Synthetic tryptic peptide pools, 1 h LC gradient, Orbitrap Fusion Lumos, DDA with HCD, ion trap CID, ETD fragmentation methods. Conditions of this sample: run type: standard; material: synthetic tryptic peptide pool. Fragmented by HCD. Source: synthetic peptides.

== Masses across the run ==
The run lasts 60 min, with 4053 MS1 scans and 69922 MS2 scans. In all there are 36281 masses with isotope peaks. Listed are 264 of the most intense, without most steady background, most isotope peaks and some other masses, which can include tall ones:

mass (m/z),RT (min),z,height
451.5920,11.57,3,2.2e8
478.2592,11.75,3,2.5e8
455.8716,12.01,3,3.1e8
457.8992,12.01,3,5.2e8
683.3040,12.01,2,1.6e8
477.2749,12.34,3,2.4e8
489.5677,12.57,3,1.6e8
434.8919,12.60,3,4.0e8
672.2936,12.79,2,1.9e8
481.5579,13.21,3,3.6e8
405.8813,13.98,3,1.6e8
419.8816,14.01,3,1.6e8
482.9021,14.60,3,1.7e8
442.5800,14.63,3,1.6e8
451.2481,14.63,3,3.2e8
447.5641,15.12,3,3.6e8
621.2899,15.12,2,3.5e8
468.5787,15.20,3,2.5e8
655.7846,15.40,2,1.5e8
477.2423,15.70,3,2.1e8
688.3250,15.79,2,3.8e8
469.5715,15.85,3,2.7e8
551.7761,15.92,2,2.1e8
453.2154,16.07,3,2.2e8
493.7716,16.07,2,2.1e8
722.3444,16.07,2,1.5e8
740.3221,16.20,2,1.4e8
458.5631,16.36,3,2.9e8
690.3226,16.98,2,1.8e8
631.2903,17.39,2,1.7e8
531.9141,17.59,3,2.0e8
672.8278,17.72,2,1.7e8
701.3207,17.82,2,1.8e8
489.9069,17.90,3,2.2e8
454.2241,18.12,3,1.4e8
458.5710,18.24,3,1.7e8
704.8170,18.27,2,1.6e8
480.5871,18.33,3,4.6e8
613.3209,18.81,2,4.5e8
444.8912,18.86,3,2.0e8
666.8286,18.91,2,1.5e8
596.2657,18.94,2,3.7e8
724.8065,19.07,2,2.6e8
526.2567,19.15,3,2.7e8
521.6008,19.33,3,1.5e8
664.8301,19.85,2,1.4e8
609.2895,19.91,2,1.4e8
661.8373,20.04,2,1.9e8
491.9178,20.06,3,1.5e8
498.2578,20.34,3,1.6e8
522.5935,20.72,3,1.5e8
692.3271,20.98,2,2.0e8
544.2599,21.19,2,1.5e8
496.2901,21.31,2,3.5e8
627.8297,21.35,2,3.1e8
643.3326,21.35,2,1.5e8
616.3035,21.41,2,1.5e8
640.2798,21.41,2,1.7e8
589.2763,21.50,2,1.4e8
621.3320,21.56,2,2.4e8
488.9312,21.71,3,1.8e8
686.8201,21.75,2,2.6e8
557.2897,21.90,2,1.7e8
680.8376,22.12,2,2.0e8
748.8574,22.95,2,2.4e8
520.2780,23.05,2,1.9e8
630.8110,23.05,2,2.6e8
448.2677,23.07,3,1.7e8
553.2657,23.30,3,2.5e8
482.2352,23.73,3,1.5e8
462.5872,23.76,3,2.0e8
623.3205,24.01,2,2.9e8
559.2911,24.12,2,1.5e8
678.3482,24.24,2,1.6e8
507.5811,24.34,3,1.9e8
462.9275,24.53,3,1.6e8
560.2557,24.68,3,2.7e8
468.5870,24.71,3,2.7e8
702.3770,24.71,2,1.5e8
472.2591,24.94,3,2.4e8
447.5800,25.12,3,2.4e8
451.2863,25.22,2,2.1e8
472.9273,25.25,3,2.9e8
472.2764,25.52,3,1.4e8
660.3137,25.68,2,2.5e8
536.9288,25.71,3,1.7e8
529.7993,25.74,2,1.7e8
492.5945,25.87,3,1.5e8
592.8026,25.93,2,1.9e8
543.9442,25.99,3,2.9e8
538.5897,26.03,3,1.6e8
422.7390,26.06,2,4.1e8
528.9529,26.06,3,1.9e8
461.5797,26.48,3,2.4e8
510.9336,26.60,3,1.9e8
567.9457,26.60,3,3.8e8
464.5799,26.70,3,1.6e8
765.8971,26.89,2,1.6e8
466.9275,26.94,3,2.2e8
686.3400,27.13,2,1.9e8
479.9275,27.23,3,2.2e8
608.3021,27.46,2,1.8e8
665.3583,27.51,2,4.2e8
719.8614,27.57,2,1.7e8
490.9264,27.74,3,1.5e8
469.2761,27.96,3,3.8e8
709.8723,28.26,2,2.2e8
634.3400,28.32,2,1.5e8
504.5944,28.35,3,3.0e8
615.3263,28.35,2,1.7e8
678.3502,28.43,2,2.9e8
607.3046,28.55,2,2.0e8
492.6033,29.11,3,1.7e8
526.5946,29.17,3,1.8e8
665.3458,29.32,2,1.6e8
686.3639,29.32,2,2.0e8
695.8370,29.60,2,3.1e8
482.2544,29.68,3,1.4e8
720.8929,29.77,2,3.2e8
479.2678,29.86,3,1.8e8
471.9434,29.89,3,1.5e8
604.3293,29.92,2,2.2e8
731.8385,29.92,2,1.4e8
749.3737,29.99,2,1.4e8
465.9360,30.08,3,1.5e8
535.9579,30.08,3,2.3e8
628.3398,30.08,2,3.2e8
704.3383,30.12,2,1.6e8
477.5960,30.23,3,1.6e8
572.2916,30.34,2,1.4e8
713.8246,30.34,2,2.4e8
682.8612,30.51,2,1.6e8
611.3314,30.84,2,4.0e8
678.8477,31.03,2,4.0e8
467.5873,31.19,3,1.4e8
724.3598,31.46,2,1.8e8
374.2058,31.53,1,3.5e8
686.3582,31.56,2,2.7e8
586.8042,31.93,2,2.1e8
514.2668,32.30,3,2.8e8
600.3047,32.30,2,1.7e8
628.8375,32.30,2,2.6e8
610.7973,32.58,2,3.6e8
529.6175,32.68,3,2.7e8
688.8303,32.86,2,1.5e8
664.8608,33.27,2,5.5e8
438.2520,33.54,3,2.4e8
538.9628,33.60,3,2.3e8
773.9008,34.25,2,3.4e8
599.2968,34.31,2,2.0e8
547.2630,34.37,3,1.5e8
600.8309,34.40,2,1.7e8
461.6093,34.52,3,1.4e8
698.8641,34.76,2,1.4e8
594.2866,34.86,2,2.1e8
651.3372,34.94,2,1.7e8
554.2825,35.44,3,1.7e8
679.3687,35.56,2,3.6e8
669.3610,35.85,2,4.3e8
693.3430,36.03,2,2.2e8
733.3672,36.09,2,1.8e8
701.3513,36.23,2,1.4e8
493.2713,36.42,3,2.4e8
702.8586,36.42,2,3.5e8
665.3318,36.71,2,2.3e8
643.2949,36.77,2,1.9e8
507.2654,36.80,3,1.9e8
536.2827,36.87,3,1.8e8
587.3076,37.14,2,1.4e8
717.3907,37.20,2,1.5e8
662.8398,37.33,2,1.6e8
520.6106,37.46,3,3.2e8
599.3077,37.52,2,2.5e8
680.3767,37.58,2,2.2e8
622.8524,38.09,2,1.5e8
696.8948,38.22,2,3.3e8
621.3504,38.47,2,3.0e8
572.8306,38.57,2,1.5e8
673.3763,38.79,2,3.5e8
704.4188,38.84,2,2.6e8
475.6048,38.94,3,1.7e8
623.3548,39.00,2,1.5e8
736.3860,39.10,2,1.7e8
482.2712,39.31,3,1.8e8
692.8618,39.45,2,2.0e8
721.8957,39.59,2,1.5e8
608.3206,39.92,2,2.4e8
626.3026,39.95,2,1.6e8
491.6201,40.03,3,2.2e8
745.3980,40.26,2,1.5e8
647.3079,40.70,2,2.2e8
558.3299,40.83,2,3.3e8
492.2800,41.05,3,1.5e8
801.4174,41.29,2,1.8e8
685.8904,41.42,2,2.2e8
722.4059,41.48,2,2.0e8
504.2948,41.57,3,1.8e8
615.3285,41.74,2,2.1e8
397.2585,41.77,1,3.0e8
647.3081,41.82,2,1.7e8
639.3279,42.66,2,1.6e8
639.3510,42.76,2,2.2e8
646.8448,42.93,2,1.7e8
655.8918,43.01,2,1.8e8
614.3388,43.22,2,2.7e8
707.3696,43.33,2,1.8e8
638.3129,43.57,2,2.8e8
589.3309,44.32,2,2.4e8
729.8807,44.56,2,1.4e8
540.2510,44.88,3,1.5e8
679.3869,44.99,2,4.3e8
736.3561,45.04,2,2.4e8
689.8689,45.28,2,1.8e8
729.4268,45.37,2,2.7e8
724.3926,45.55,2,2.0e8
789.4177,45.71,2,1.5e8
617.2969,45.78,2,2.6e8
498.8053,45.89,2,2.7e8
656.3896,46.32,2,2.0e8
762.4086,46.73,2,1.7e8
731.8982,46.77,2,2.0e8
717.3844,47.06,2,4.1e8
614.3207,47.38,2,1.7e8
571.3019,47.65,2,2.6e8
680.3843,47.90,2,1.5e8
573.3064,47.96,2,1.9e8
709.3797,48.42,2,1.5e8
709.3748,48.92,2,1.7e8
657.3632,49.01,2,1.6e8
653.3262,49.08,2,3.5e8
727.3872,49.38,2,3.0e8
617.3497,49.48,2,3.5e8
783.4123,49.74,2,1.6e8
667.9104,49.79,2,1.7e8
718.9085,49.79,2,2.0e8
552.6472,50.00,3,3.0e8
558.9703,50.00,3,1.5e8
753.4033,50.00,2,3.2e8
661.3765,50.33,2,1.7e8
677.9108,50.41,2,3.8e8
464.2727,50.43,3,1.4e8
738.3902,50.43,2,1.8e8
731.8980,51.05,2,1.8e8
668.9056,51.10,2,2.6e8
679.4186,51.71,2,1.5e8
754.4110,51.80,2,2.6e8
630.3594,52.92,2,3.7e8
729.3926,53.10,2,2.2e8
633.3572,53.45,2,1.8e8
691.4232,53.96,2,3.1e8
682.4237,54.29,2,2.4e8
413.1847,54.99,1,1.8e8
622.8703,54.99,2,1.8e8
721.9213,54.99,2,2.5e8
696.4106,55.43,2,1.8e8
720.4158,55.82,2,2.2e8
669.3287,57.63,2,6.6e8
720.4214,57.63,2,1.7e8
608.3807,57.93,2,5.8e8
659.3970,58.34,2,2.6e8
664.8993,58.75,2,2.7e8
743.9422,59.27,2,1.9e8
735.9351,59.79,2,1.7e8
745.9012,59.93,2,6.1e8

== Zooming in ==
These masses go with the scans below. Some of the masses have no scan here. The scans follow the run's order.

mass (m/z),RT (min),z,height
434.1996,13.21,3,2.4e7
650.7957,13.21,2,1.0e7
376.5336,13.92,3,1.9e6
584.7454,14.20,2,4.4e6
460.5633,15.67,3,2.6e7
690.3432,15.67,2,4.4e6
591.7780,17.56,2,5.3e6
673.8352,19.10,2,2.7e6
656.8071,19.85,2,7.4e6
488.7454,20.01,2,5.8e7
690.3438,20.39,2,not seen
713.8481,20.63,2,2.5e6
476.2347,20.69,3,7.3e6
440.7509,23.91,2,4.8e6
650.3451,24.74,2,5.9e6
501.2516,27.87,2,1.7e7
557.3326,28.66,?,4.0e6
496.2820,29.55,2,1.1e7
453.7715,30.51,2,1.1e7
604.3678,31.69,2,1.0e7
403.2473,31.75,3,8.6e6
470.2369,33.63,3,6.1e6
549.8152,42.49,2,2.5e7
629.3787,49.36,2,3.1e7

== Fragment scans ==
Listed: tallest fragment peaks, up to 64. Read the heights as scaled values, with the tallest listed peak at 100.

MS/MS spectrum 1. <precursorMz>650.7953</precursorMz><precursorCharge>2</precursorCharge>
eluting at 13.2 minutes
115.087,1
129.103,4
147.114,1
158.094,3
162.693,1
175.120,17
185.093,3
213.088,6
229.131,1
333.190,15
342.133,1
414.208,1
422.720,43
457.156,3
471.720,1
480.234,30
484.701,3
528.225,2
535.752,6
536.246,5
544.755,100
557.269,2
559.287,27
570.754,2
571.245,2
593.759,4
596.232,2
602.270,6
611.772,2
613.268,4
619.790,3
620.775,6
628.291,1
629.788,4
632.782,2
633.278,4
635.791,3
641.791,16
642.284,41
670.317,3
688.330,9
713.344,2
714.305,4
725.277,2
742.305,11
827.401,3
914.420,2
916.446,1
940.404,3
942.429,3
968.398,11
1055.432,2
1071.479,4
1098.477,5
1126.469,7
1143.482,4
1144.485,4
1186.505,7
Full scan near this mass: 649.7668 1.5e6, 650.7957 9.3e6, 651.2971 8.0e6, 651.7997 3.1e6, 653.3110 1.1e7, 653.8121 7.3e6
Hits:
1. PDEDREPESAR: 99%
Peak labels: 544.755 = y9++, 422.720 = y7++, 642.284 = parent-NH3++, 480.234 = y8++, 559.287 = y5, 175.120 = y1, 641.791 = parent-H2O++, 333.190 = y3, 968.398 = b8, 742.305 = b6, 688.330 = y6, 1186.505 = y10-NH3, 1126.469 = b10, 535.752 = y9-H2O++, 213.088 = b2, 602.270 = y10++, 1098.477 = a10, 536.246 = y9-NH3++, 593.759 = y10-NH3++, 714.305 = a6, 1071.479 = y9-NH3, 158.094 = y1-NH3, 942.429 = y8-NH3, 827.401 = y7-NH3, 670.317 = y6-H2O, 484.701 = b8++, 457.156 = b4, 940.404 = a8, 185.093 = a2, 528.225 = b9++, 1055.432 = b9, 596.232 = b5-NH3, 725.277 = b6-NH3, 342.133 = b3, 471.720 = y8-NH3++, 229.131 = y2-NH3, 414.208 = y7-NH3++

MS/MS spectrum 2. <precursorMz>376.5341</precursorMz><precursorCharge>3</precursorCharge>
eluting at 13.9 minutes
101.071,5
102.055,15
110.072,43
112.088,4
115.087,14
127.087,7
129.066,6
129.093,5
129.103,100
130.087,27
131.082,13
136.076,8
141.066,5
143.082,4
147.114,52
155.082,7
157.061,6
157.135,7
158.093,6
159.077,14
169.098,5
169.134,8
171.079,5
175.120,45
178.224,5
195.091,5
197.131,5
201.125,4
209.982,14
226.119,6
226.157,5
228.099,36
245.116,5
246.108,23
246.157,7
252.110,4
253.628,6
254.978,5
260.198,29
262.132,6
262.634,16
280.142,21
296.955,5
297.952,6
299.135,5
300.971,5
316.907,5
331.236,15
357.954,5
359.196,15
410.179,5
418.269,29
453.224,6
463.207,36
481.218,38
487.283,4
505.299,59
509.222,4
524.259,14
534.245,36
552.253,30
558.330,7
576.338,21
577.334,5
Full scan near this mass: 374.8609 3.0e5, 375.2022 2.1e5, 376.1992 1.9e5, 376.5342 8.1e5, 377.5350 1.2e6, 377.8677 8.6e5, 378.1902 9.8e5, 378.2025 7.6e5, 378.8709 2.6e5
Hits:
1. AAHGGSAASSALK: 99%
Peak labels: 129.103 = y1-H2O, 505.299 = y5, 147.114 = y1, 110.072 = Imm-H, 481.218 = b6, 228.099 = int(ASS-H2O), 534.245 = b7-H2O, 463.207 = b6-H2O, 552.253 = b7, 418.269 = y4, 260.198 = y2, 130.087 = y1-NH3, 246.108 = int(ASS), 280.142 = b3, 576.338 = y6, 331.236 = y3, 359.196 = y8-NH3++, 524.259 = a7, 159.077 = int(SA), 115.087 = a2, 131.082 = int(SA-CO), 558.330 = y6-H2O, 262.132 = b3-H2O, 453.224 = a6, 141.066 = int(SA-H2O), 195.091 = int(HG), 577.334 = y6 isotope, 201.125 = y4-NH3++, 252.110 = int(HGG), 143.082 = b2

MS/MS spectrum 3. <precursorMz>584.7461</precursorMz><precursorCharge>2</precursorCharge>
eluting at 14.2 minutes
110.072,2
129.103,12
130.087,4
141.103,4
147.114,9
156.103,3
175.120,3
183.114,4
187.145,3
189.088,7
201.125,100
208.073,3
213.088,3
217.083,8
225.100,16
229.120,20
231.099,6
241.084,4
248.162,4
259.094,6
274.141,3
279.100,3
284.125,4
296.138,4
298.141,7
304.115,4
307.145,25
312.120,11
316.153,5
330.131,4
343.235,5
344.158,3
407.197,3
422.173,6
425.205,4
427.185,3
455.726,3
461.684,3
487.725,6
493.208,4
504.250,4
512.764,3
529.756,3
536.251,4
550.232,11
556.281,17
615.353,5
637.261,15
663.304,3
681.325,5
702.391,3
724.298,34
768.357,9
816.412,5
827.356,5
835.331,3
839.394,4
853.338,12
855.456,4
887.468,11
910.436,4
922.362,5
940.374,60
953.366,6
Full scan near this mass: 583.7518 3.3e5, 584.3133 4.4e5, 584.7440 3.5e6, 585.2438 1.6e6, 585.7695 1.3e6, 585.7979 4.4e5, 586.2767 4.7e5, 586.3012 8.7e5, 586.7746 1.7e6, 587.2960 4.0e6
Hits:
1. DISESSGADC(+57.02)K: 99%
Peak labels: 201.125 = a2, 940.374 = y9, 724.298 = y7, 307.145 = y2, 229.120 = b2, 637.261 = y6, 853.338 = y8, 129.103 = y1-H2O, 550.232 = y5, 147.114 = y1, 217.083 = int(SE), 189.088 = int(SE-CO), 298.141 = b3-H2O, 422.173 = y3, 316.153 = b3, 922.362 = y9-H2O, 130.087 = y1-NH3, 493.208 = y4, 304.115 = int(SES), 835.331 = y8-H2O, 461.684 = y9-H2O++

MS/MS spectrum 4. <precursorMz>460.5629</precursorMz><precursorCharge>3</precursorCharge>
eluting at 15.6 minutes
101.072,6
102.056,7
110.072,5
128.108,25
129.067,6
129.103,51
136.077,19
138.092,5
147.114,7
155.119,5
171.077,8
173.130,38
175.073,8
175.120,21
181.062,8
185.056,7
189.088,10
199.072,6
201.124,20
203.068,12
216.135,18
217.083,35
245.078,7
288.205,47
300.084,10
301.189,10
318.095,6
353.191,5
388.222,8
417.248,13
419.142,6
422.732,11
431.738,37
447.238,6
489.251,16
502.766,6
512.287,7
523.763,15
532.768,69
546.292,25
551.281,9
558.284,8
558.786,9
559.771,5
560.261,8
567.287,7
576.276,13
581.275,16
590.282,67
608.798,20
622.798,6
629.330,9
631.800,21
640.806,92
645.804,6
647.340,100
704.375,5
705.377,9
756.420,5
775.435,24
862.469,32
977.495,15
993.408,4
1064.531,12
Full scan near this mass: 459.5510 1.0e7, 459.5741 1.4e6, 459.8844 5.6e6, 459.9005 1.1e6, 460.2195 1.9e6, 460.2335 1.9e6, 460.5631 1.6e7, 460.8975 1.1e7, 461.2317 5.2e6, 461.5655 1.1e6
Hits:
1. VTDSDSKTEELR: 99%
Peak labels: 647.340 = y5, 640.806 = y11++, 532.768 = y9++, 590.282 = y10++, 288.205 = y2, 173.130 = a2, 431.738 = y7++, 217.083 = int(TD), 862.469 = y7, 546.292 = y4, 775.435 = y6, 175.120 = y1, 631.800 = y11-H2O++, 201.124 = b2, 216.135 = int(SK), 581.275 = y10-H2O++, 489.251 = y8++, 977.495 = y8, 523.763 = y9-H2O++, 417.248 = y3, 203.068 = int(DS), 1064.531 = y9, 422.732 = y7-H2O++, 189.088 = int(TD-CO), 300.084 = int(DSD-H2O), 629.330 = y5-H2O, 388.222 = y6++, 175.073 = int(DS-CO), 185.056 = int(DS-H2O), 102.056 = Imm-E, 419.142 = int(TDSD), 318.095 = int(DSD), 199.072 = int(TD-H2O)

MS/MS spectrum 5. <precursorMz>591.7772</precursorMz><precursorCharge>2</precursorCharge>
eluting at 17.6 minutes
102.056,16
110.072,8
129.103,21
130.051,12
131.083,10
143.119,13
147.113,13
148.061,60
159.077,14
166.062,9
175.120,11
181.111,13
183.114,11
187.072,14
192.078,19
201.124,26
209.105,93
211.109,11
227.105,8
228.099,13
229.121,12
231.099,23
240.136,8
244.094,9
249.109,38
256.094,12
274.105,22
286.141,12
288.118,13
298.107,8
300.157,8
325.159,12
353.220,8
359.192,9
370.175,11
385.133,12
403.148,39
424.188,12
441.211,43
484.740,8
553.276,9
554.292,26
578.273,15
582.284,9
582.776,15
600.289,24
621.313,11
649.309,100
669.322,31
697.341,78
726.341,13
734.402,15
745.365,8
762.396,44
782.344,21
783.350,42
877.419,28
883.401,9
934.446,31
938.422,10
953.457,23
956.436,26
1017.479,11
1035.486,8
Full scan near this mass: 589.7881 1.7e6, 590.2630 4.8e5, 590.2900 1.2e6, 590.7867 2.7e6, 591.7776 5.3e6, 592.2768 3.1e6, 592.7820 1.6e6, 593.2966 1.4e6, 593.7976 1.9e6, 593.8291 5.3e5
Hits:
1. AHPASNAIDGTE: 99%
Peak labels: 649.309 = b7, 209.105 = b2, 148.061 = y1, 762.396 = b8, 441.211 = int(PASNA), 403.148 = y4-H2O, 249.109 = y2, 934.446 = b10, 877.419 = b9, 554.292 = int(PASNAI), 956.436 = y10-H2O, 201.124 = int(ID-CO), 231.099 = y2-H2O, 274.105 = int(DGT), 102.056 = Imm-E, 578.273 = b6, 734.402 = a8, 582.776 = parent-H2O++, 159.077 = int(AS), 288.118 = y3-H2O, 181.111 = a2, 130.051 = y1-H2O, 229.121 = int(ID), 325.159 = b7++, 256.094 = int(DGT-H2O), 286.141 = int(IDG), 1017.479 = b11-H2O, 370.175 = int(PASN), 621.313 = a7, 131.083 = int(AS-CO), 1035.486 = b11, 300.157 = int(AID), 110.072 = Imm-H, 745.365 = b8-NH3

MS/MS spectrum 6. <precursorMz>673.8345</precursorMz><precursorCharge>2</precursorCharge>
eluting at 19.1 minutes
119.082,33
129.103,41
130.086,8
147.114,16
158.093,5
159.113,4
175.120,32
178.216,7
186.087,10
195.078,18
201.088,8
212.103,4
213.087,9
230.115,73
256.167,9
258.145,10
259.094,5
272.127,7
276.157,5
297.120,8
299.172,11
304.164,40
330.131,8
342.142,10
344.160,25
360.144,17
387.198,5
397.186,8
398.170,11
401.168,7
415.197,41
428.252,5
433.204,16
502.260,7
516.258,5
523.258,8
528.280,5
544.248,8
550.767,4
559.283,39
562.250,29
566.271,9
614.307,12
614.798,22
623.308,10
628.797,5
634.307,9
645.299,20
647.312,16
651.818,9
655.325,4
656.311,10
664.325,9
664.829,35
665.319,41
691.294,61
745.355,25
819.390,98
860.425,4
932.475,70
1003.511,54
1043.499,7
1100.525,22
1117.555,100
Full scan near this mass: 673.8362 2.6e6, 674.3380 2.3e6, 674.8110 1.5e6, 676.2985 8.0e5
Hits:
1. TQNALKEEEER: 99%
Peak labels: 1117.555 = y9, 819.390 = y6, 230.115 = b2, 932.475 = y7, 691.294 = y5, 1003.511 = y8, 665.319 = parent-NH3++, 415.197 = b4, 304.164 = y2, 559.283 = y9++, 664.829 = parent-H2O++, 175.120 = y1, 562.250 = y4, 344.160 = b3, 614.798 = y10-NH3++, 1100.525 = y9-NH3, 433.204 = y3, 614.307 = y10-H2O++, 299.172 = int(NAL), 398.170 = b4-NH3, 623.308 = y10++, 186.087 = int(NA), 258.145 = int(KE), 213.087 = b2-NH3, 397.186 = b4-H2O, 1043.499 = b9, 502.260 = y8++, 528.280 = b5, 158.093 = y1-NH3, 259.094 = int(EE), 387.198 = a4, 550.767 = y9-NH3++, 212.103 = b2-H2O

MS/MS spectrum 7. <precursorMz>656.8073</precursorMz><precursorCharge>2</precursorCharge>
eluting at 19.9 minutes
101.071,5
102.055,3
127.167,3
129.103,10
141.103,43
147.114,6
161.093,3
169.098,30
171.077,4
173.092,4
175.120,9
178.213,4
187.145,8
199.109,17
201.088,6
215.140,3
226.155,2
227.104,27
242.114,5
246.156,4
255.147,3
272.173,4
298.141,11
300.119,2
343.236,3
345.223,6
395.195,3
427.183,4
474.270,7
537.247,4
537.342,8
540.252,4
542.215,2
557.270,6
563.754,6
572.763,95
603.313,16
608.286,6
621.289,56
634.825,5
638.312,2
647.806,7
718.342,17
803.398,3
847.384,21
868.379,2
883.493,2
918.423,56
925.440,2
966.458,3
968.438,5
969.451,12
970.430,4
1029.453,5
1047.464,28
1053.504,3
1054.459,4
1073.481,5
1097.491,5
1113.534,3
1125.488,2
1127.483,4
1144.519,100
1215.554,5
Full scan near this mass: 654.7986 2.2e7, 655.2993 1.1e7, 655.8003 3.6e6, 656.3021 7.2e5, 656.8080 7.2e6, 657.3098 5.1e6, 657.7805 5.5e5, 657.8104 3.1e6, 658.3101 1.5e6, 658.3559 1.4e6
Hits:
1. PAPEAEDEEVAR: 99%
Peak labels: 1144.519 = y10, 572.763 = y10++, 918.423 = y8, 141.103 = a2, 169.098 = b2, 1047.464 = y9, 227.104 = int(PE), 847.384 = y7, 718.342 = y6, 199.109 = int(PE-CO), 603.313 = y5, 298.141 = int(APE), 175.120 = y1, 474.270 = y4, 647.806 = parent-H2O++, 608.286 = y11++, 563.754 = y10-H2O++, 345.223 = y3, 201.088 = int(EA), 1215.554 = y11, 1029.453 = y9-H2O, 1127.483 = y10-NH3, 173.092 = int(EA-CO), 427.183 = int(PEAE), 246.156 = y2, 395.195 = b4, 102.055 = Imm-E, 542.215 = int(PEAED)

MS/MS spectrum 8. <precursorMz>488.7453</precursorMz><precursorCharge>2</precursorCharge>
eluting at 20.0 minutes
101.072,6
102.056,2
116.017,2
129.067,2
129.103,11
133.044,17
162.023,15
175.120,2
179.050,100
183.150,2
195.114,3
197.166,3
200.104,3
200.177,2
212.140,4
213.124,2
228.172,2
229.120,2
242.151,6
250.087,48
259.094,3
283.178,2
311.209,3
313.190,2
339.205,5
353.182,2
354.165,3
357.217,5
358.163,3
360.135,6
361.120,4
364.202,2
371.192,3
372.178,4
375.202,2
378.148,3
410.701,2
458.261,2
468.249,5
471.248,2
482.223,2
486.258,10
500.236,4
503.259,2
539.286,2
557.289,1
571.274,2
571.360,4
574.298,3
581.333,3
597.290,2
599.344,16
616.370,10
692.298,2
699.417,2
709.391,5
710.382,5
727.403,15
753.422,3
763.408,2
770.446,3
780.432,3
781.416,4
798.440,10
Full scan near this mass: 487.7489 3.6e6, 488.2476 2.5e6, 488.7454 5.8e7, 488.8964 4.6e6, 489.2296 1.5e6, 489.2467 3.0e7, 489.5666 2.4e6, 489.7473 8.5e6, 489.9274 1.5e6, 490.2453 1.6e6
Hits:
1. KVEELQAC(+57.02): 99%
Peak labels: 179.050 = y1, 250.087 = y2, 133.044 = Imm-C(cam), 599.344 = b5, 727.403 = b6, 486.258 = b4, 798.440 = b7, 242.151 = int(LQ), 360.135 = y3-H2O, 101.072 = Imm-Q, 357.217 = b3, 710.382 = b6-NH3, 468.249 = b4-H2O, 339.205 = b3-H2O, 709.391 = b6-H2O, 500.236 = int(EELQ), 781.416 = b7-NH3, 372.178 = int(EEL), 361.120 = y3-NH3, 371.192 = int(ELQ), 581.333 = b5-H2O, 259.094 = int(EE), 770.446 = a7, 200.104 = int(QA), 354.165 = int(EEL-H2O), 358.163 = int(VEE), 378.148 = y3, 780.432 = b7-H2O, 353.182 = int(ELQ-H2O), 699.417 = a6, 313.190 = int(LQA), 102.056 = Imm-E, 200.177 = a2, 364.202 = b6++, 228.172 = b2, 458.261 = a4, 471.248 = int(VEEL), 229.120 = int(VE)

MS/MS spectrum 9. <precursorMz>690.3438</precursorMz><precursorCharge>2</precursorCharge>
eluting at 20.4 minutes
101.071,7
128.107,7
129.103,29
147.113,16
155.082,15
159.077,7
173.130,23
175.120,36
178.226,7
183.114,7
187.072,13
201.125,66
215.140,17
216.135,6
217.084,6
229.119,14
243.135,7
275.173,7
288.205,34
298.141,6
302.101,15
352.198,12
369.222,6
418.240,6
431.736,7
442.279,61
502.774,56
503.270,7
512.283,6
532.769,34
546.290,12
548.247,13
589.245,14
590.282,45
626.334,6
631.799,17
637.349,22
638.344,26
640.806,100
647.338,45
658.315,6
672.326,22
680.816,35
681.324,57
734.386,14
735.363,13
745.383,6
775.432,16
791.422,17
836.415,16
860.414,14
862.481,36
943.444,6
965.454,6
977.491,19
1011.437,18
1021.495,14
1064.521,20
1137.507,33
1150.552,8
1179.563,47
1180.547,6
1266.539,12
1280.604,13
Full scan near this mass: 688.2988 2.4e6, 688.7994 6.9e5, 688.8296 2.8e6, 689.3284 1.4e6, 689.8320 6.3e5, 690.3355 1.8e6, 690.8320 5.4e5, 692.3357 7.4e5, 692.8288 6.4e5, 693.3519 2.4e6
The same neutral mass as scan 4, at another charge, but 5 min later. The peaks in common include scan 4's y6, y7, y7++, y8, y9, y9++, y10++ and y11++.
Hits:
1. VTDSDSKTEELR: 99%
Peak labels: 640.806 = y11++, 201.125 = b2, 681.324 = parent-H2O++, 1179.563 = y10, 590.282 = y10++, 647.338 = y5, 862.481 = y7, 175.120 = y1, 288.205 = y2, 532.769 = y9++, 173.130 = a2, 1064.521 = y9, 977.491 = y8, 631.799 = y11-H2O++, 215.140 = int(EL-CO), 775.432 = y6, 1280.604 = y11, 546.290 = y4, 243.135 = int(EL), 183.114 = b2-H2O, 431.736 = y7++, 298.141 = b3-H2O, 216.135 = int(SK), 1180.547 = y10 isotope, 217.084 = int(TD)

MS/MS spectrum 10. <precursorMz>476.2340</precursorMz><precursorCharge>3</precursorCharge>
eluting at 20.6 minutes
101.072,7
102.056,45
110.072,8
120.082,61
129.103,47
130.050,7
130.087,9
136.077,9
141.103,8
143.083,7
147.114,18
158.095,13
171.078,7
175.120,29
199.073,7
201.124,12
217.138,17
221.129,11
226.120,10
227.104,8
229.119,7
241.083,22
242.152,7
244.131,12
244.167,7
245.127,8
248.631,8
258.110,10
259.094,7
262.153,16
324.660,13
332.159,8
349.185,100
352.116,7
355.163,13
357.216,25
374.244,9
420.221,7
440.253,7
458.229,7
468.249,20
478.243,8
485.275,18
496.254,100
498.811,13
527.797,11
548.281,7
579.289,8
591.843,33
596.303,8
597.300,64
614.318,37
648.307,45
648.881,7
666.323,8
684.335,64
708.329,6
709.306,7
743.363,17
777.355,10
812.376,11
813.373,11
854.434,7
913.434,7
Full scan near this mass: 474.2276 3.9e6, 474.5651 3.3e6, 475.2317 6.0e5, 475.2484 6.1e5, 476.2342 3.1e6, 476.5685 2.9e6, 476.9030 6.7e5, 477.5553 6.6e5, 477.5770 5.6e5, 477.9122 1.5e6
Hits:
1. KDIQEESTFSSR: 99%
Peak labels: 496.254 = y4, 349.185 = y3, 597.300 = y5, 684.335 = y6, 120.082 = Imm-F, 102.056 = Imm-E, 614.318 = b5, 175.120 = y1, 357.216 = b3, 241.083 = int(EE-H2O), 468.249 = b4-NH3, 485.275 = b4, 743.363 = b6, 262.153 = y2, 158.095 = y1-NH3, 201.124 = int(DI-CO), 244.131 = b2, 813.373 = y7, 812.376 = b7-H2O, 258.110 = int(QE), 226.120 = b2-H2O, 579.289 = y5-H2O, 596.303 = b5-H2O, 248.631 = y4++, 245.127 = y2-NH3, 227.104 = b2-NH3, 478.243 = y4-H2O, 666.323 = y6-H2O, 332.159 = y3-NH3, 101.072 = Imm-Q, 259.094 = int(EE), 913.434 = b8-H2O, 242.152 = int(IQ), 229.119 = int(DI)

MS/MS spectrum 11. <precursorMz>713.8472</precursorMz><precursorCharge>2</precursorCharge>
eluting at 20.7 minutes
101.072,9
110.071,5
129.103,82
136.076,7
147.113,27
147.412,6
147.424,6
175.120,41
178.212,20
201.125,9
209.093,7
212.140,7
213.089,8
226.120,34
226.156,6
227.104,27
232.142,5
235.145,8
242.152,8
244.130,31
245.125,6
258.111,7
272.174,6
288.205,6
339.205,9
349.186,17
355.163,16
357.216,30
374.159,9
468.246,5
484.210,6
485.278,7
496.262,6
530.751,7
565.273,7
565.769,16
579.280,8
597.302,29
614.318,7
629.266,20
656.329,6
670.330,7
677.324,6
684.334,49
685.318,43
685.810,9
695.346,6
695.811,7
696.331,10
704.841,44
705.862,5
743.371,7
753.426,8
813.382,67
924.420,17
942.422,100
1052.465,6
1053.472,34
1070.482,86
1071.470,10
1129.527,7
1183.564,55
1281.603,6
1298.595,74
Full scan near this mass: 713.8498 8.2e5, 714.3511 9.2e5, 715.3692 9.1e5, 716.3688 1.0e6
The same neutral mass as scan 10, in a different charge state and at about the same time. Recurring here: that scan's b5, b6, y1, y3, y4, y5, y6 and y7.
Hits:
1. KDIQEESTFSSR: 99%
Peak labels: 942.422 = y8, 1070.482 = y9, 1298.595 = y11, 813.382 = y7, 1183.564 = y10, 684.334 = y6, 704.841 = parent-H2O++, 175.120 = y1, 1053.472 = y9-NH3, 226.120 = b2-H2O, 244.130 = b2, 357.216 = b3, 597.302 = y5, 227.104 = b2-NH3, 924.420 = y8-H2O, 349.186 = y3, 1071.470 = y9 isotope, 101.072 = Imm-Q, 339.205 = b3-H2O, 242.152 = int(IQ), 743.371 = b6, 530.751 = b9-H2O++, 614.318 = b5, 258.111 = int(QE), 485.278 = b4, 1052.465 = y9-H2O, 496.262 = y4, 245.125 = y2-NH3, 468.246 = b4-NH3

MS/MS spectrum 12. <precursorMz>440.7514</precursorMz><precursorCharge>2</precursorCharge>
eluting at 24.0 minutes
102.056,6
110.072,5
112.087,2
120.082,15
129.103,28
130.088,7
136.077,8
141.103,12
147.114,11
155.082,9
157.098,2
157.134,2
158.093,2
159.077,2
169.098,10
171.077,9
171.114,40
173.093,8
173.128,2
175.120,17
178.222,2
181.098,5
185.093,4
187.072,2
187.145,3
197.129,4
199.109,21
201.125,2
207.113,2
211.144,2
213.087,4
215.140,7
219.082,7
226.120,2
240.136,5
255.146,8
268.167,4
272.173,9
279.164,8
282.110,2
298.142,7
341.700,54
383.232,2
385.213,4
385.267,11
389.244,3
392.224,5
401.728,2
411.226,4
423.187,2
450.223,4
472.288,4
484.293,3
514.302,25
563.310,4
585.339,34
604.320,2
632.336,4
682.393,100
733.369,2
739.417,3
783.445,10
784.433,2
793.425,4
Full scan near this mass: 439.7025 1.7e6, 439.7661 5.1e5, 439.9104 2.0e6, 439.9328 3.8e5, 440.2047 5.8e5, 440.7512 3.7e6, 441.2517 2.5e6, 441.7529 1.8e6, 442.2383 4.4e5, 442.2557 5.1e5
Hits:
1. PTPAEIPR: 99%
Peak labels: 682.393 = y6, 341.700 = y6++, 171.114 = a2, 585.339 = y5, 514.302 = y4, 199.109 = b2, 175.120 = y1, 141.103 = int(PA-CO), 169.098 = int(PA), 783.445 = y7, 272.173 = y2, 255.146 = y2-NH3, 298.142 = int(PAE), 102.056 = Imm-E, 392.224 = y7++, 181.098 = b2-H2O, 268.167 = a3, 411.226 = int(PAEI), 112.087 = Imm-R-NH3, 211.144 = int(IP), 158.093 = y1-NH3

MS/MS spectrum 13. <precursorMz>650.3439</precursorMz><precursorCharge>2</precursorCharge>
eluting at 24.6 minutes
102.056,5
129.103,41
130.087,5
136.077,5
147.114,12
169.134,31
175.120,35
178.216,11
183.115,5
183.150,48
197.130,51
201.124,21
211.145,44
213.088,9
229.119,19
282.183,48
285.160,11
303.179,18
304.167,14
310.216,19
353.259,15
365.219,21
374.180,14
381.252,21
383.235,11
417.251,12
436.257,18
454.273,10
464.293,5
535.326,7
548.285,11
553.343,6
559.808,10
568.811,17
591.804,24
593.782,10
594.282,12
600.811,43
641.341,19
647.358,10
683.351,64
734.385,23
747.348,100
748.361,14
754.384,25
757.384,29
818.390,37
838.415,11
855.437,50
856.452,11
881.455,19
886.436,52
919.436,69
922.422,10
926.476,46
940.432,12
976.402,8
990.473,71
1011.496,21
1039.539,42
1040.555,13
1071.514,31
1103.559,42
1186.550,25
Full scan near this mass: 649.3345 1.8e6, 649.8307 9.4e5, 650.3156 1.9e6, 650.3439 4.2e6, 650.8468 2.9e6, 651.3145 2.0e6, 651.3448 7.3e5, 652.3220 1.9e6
Hits:
1. VPLATAPM(+15.99)AEQR: 99%
Peak labels: 747.348 = y6, 990.473 = y9, 919.436 = y8, 683.351 = y6-CH4SO, 197.130 = b2, 855.437 = y8-CH4SO, 282.183 = int(PLA), 926.476 = y9-CH4SO, 600.811 = y11++, 1103.559 = y10, 818.390 = y7, 175.120 = y1, 169.134 = a2, 754.384 = y7-CH4SO, 591.804 = y11-H2O++, 381.252 = b4, 310.216 = b3, 641.341 = parent-H2O++, 303.179 = y2, 568.811 = y11-CH4SO++, 353.259 = a4, 748.361 = y6 isotope, 374.180 = y6++, 856.452 = y8-CH4SO isotope, 383.235 = int(PLAT), 454.273 = int(PLATA), 535.326 = b6-H2O, 553.343 = b6, 102.056 = Imm-E, 464.293 = b5-H2O

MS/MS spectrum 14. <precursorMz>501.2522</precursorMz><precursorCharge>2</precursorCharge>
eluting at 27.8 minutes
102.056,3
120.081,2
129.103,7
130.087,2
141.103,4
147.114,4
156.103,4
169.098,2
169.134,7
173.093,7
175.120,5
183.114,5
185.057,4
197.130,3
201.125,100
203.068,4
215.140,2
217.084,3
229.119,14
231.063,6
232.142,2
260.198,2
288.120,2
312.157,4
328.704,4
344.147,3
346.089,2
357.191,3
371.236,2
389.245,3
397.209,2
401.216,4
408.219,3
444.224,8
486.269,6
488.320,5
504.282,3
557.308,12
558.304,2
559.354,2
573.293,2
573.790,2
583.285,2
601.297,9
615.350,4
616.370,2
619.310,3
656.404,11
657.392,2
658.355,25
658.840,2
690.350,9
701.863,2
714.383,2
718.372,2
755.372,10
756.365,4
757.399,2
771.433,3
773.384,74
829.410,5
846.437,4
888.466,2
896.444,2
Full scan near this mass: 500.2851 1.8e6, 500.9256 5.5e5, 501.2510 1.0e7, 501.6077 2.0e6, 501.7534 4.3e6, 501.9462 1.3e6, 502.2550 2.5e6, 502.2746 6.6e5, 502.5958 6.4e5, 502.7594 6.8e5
Hits:
1. DIDTLRDPG: 99%
Peak labels: 201.125 = a2, 773.384 = y7, 658.355 = y6, 229.119 = b2, 557.308 = y5, 755.372 = y7-H2O, 444.224 = y4, 173.093 = y2, 486.269 = int(DTLR), 829.410 = b7, 756.365 = y7-H2O isotope, 197.130 = int(TL-H2O), 217.084 = int(DT), 344.147 = b3, 714.383 = b6, 288.120 = y3, 371.236 = int(TLR), 215.140 = int(TL), 558.304 = y5 isotope

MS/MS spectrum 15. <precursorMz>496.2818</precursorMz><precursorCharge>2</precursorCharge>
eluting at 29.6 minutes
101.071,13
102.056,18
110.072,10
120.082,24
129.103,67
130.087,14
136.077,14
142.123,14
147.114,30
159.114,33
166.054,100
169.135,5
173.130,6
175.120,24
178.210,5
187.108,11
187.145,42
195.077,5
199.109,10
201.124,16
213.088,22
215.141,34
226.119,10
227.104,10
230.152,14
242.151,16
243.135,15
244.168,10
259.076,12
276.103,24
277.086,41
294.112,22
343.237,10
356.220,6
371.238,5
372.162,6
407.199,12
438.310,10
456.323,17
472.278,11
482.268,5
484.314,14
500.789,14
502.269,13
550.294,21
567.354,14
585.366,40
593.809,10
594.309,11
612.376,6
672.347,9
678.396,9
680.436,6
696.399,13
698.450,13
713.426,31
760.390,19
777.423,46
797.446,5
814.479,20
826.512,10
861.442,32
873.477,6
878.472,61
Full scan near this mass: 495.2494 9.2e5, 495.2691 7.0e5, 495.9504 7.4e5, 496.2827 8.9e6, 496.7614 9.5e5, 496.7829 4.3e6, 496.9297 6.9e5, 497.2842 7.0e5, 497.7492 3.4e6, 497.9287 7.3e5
Hits:
1. ITKLELQM(+15.99): 99%
Peak labels: 166.054 = y1, 878.472 = y7, 777.423 = y6, 187.145 = a2, 277.086 = y2-NH3, 585.366 = b5, 215.141 = b2, 861.442 = y7-NH3, 713.426 = y6-CH4SO, 276.103 = y2-H2O, 294.112 = y2, 814.479 = y7-CH4SO, 760.390 = y6-NH3, 102.056 = Imm-E, 456.323 = b4, 242.151 = int(LQ), 243.135 = int(LE), 484.314 = int(KLEL), 567.354 = b5-H2O, 230.152 = int(TK), 698.450 = b6, 101.071 = Imm-Q, 407.199 = y3, 472.278 = int(TKLE), 826.512 = b7, 343.237 = b3, 438.310 = b4-H2O, 356.220 = int(LEL), 680.436 = b6-H2O, 371.238 = int(KLE)

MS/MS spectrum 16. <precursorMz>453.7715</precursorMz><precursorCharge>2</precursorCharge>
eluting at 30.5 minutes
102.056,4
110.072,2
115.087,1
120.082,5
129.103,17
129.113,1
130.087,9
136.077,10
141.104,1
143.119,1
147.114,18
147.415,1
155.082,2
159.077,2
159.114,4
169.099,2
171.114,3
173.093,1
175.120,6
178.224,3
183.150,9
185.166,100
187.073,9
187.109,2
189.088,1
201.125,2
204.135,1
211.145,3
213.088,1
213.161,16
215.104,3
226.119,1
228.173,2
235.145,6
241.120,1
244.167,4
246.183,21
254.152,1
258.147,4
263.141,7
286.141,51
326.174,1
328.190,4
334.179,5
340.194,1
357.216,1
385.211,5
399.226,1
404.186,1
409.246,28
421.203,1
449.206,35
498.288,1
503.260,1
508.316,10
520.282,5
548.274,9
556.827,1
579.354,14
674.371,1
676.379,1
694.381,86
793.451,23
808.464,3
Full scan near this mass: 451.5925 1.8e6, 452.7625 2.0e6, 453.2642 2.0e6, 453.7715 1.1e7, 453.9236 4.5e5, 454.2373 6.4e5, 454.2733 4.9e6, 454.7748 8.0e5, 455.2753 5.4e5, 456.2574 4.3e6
Hits:
1. LVDAVYVK: 99%
Peak labels: 185.166 = a2, 694.381 = y6, 286.141 = int(VDA), 449.206 = int(DAVY), 409.246 = y3, 793.451 = y7, 246.183 = y2, 147.114 = y1, 129.103 = y1-H2O, 213.161 = b2, 579.354 = y5, 136.077 = Imm-Y, 508.316 = y4, 187.073 = int(DA), 130.087 = y1-NH3, 263.141 = int(VY), 235.145 = int(VY-CO), 334.179 = int(AVY), 385.211 = int(VDAV), 328.190 = b3, 171.114 = int(AV), 215.104 = int(VD), 159.077 = int(DA-CO), 228.173 = y2-H2O, 187.109 = int(VD-CO), 143.119 = int(AV-CO), 399.226 = b4

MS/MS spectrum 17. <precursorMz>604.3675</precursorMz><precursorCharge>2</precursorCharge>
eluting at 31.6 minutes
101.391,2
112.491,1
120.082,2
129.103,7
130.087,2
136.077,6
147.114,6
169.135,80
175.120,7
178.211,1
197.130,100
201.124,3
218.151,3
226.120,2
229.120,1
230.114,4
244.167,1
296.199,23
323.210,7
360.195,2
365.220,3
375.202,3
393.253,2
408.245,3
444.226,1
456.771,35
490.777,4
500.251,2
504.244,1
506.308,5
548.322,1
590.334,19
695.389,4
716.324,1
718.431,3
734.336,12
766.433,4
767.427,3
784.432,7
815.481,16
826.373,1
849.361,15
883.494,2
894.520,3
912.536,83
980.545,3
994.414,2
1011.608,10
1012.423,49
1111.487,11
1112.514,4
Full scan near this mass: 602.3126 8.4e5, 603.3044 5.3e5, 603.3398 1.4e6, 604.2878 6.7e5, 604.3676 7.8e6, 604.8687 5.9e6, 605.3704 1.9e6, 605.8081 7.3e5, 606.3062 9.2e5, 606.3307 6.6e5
Hits:
1. PVVPPKPQFAK: 99%
Peak labels: 197.130 = b2, 912.536 = y8, 169.135 = a2, 456.771 = y8++, 296.199 = b3, 590.334 = y5, 815.481 = y7, 1011.608 = y9, 129.103 = y1-H2O, 323.210 = int(PPK), 147.114 = y1, 506.308 = y9++, 695.389 = int(PPKPQF), 408.245 = y7++, 718.431 = y6, 201.124 = y2-NH3, 218.151 = y2, 365.220 = y3, 130.087 = y1-NH3, 226.120 = int(PQ), 120.082 = Imm-F, 393.253 = b4, 444.226 = int(PQFA), 548.322 = int(PPKPQ)

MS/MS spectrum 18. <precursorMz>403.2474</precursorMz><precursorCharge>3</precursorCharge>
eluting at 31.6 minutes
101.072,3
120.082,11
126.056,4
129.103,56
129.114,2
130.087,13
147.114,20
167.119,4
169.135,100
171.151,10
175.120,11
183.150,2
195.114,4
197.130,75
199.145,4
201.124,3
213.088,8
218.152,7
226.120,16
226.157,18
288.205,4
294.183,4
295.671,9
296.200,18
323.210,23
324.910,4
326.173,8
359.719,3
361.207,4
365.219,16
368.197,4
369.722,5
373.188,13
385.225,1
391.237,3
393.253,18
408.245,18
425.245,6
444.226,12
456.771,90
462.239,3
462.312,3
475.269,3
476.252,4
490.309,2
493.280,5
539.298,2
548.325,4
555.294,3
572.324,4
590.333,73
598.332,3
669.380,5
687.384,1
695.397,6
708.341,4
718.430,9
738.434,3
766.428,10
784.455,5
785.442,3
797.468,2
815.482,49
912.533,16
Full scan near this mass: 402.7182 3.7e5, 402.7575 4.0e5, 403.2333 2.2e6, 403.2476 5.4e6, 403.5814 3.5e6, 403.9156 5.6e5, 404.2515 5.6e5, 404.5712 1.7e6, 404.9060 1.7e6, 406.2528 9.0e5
Same neutral mass as scan 17, at another charge and at about the same time. The peaks in common include that scan's y2, y3, y5, y6, y7, y7++, y8 and y8++.
Hits:
1. PVVPPKPQFAK: 99%
Peak labels: 169.135 = a2, 456.771 = y8++, 197.130 = b2, 590.333 = y5, 129.103 = y1-H2O, 815.482 = y7, 323.210 = int(PPK), 147.114 = y1, 296.200 = b3, 408.245 = y7++, 393.253 = b4, 226.157 = int(PK), 226.120 = int(PQ), 912.533 = y8, 365.219 = y3, 130.087 = y1-NH3, 373.188 = int(PQF), 444.226 = int(PQFA), 120.082 = Imm-F, 171.151 = int(VV-CO), 718.430 = y6, 295.671 = y5++, 218.152 = y2, 695.397 = int(PPKPQF), 493.280 = y4, 669.380 = int(PKPQFA), 476.252 = y4-NH3, 195.114 = int(PP), 199.145 = int(VV), 548.325 = int(PPKPQ), 294.183 = int(VPP), 167.119 = int(PP-CO), 201.124 = y2-NH3, 101.072 = Imm-Q, 462.312 = a5, 359.719 = y6++, 475.269 = y4-H2O, 598.332 = int(PKPQF), 490.309 = b5

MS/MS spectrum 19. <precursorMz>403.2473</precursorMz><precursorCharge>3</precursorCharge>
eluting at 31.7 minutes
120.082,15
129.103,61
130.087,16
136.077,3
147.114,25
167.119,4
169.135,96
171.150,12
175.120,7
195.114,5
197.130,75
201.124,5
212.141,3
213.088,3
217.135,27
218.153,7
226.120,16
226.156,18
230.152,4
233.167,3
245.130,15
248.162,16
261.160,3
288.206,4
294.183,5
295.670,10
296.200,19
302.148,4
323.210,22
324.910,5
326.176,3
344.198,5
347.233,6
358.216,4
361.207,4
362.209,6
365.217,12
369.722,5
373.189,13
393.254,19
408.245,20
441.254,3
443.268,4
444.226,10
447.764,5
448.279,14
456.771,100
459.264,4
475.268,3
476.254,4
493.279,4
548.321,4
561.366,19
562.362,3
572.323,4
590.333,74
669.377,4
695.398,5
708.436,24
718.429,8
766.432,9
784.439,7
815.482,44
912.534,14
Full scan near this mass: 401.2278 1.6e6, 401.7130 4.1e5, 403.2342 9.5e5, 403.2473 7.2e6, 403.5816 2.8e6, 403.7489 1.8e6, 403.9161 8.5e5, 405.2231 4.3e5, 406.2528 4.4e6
The same precursor as scan 18 and at about the same time. Recurring here: scan 18's y4, y5, y5++, y6, y7, y7++, y8 and y8++.
Hits:
1. PVVPPKPQFAK: 99%
Peak labels: 456.771 = y8++, 169.135 = a2, 197.130 = b2, 590.333 = y5, 129.103 = y1-H2O, 815.482 = y7, 147.114 = y1, 323.210 = int(PPK), 408.245 = y7++, 296.200 = b3, 393.254 = b4, 226.156 = int(PK), 130.087 = y1-NH3, 226.120 = int(PQ), 120.082 = Imm-F, 912.534 = y8, 373.189 = int(PQF), 365.217 = y3, 444.226 = int(PQFA), 295.670 = y5++, 718.429 = y6, 218.153 = y2, 201.124 = y2-NH3, 695.398 = int(PPKPQF), 195.114 = int(PP), 294.183 = int(VPP), 669.377 = int(PKPQFA), 548.321 = int(PPKPQ), 476.254 = y4-NH3, 167.119 = int(PP-CO), 493.279 = y4, 475.268 = y4-H2O

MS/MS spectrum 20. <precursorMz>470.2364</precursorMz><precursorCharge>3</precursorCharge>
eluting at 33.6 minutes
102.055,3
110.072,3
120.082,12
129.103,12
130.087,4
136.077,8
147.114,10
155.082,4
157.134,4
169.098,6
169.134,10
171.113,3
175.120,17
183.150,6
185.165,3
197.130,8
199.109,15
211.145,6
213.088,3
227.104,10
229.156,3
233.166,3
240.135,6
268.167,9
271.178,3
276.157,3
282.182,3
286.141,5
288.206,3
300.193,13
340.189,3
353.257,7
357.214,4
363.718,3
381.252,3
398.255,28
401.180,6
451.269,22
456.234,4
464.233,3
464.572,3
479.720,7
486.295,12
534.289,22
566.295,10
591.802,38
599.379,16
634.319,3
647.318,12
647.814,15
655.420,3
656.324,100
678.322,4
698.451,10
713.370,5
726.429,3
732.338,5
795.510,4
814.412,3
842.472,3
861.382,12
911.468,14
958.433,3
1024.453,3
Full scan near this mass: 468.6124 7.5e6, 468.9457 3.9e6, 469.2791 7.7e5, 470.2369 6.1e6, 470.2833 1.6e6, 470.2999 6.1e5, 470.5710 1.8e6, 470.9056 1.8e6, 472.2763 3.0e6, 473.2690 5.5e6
Hits:
1. PEDRPTFDYLR: 99%
Peak labels: 656.324 = y10++, 591.802 = y9++, 451.269 = y3, 534.289 = y8++, 175.120 = y1, 647.814 = y10-NH3++, 199.109 = a2, 911.468 = y7, 120.082 = Imm-F, 647.318 = y10-H2O++, 566.295 = y4, 227.104 = b2, 136.077 = Imm-Y, 479.720 = b8++, 401.180 = int(EDR), 713.370 = y5, 456.234 = y7++, 678.322 = b6-H2O, 271.178 = y2-NH3, 814.412 = y6, 102.055 = Imm-E, 288.206 = y2, 464.572 = parent-H2O+++ isotope, 464.233 = parent-H2O+++, 958.433 = b8

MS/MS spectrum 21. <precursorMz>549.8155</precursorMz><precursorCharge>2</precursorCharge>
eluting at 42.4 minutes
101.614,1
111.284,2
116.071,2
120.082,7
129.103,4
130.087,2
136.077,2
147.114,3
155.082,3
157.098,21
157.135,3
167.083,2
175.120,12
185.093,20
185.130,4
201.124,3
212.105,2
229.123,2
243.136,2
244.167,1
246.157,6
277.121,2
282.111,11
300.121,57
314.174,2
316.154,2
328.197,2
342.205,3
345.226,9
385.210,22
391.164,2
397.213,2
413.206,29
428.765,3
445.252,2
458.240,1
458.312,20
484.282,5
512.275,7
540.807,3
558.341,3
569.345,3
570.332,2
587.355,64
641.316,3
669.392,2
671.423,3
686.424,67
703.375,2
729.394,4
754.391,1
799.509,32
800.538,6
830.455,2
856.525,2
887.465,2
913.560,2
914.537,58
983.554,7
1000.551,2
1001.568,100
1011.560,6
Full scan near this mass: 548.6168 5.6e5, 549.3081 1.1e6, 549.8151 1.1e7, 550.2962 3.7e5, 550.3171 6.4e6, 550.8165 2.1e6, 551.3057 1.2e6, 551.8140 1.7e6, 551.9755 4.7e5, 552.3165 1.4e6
Hits:
1. PSDLVELVAR: 99%
Peak labels: 1001.568 = y9, 686.424 = y6, 587.355 = y5, 914.537 = y8, 300.121 = b3, 799.509 = y7, 413.206 = b4, 385.210 = a4, 157.098 = a2, 458.312 = y4, 185.093 = b2, 175.120 = y1, 282.111 = b3-H2O, 345.226 = y3, 512.275 = b5, 983.554 = y9-H2O, 246.157 = y2, 484.282 = a5, 540.807 = parent-H2O++, 641.316 = b6, 342.205 = int(LVE), 569.345 = y5-H2O, 201.124 = int(DL-CO), 316.154 = int(SDL), 229.123 = int(DL), 328.197 = y3-NH3, 570.332 = y5-NH3, 167.083 = b2-H2O, 669.392 = y6-NH3, 243.136 = int(EL)

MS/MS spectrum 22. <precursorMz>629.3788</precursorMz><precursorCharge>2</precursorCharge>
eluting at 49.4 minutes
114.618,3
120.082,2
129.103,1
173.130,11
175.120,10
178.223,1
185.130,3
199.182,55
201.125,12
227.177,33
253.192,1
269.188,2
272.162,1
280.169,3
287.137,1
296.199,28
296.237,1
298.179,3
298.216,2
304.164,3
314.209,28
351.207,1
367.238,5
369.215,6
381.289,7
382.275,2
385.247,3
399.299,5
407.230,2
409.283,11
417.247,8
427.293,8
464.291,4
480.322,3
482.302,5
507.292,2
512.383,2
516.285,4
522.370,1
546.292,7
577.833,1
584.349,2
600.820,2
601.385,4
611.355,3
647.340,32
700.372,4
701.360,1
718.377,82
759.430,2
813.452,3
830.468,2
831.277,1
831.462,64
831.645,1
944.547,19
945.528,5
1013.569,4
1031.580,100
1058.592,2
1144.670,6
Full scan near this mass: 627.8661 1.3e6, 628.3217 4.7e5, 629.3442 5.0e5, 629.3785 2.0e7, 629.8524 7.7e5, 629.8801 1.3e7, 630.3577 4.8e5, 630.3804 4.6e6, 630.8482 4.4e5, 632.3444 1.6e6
Hits:
1. LLSLLATEIER: 99%
Peak labels: 1031.580 = y9, 718.377 = y6, 831.462 = y7, 199.182 = a2, 227.177 = b2, 647.340 = y5, 314.209 = b3, 296.199 = b3-H2O, 944.547 = y8, 201.125 = int(LS), 409.283 = b4-H2O, 173.130 = int(LS-CO), 175.120 = y1, 417.247 = y3, 427.293 = b4, 546.292 = y4, 1144.670 = y10, 399.299 = a4, 1013.569 = y9-H2O, 700.372 = y6-H2O, 385.247 = int(SLLA), 304.164 = y2, 813.452 = y7-H2O, 185.130 = int(LA), 507.292 = y9-H2O++, 298.216 = int(LLA), 407.230 = y7-H2O++, 522.370 = b5-H2O, 287.137 = y2-NH3

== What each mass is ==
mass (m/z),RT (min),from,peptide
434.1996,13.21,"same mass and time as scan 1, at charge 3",PDEDREPESAR
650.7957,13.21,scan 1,PDEDREPESAR
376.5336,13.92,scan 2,AAHGGSAASSALK
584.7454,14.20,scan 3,DISESSGADC(+57.02)K
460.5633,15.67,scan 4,VTDSDSKTEELR
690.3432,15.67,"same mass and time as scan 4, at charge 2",VTDSDSKTEELR
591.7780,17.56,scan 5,AHPASNAIDGTE
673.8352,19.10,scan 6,TQNALKEEEER
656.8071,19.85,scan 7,PAPEAEDEEVAR
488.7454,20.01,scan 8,KVEELQAC(+57.02)
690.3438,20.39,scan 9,VTDSDSKTEELR
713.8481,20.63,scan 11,KDIQEESTFSSR
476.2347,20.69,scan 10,KDIQEESTFSSR
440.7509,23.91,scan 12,PTPAEIPR
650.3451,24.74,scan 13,VPLATAPM(+15.99)AEQR
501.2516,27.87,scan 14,DIDTLRDPG
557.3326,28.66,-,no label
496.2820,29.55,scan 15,ITKLELQM(+15.99)
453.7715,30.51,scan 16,LVDAVYVK
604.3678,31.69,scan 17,PVVPPKPQFAK
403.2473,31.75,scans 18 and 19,PVVPPKPQFAK
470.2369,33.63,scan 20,PEDRPTFDYLR
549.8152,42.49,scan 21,PSDLVELVAR
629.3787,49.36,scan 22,LLSLLATEIER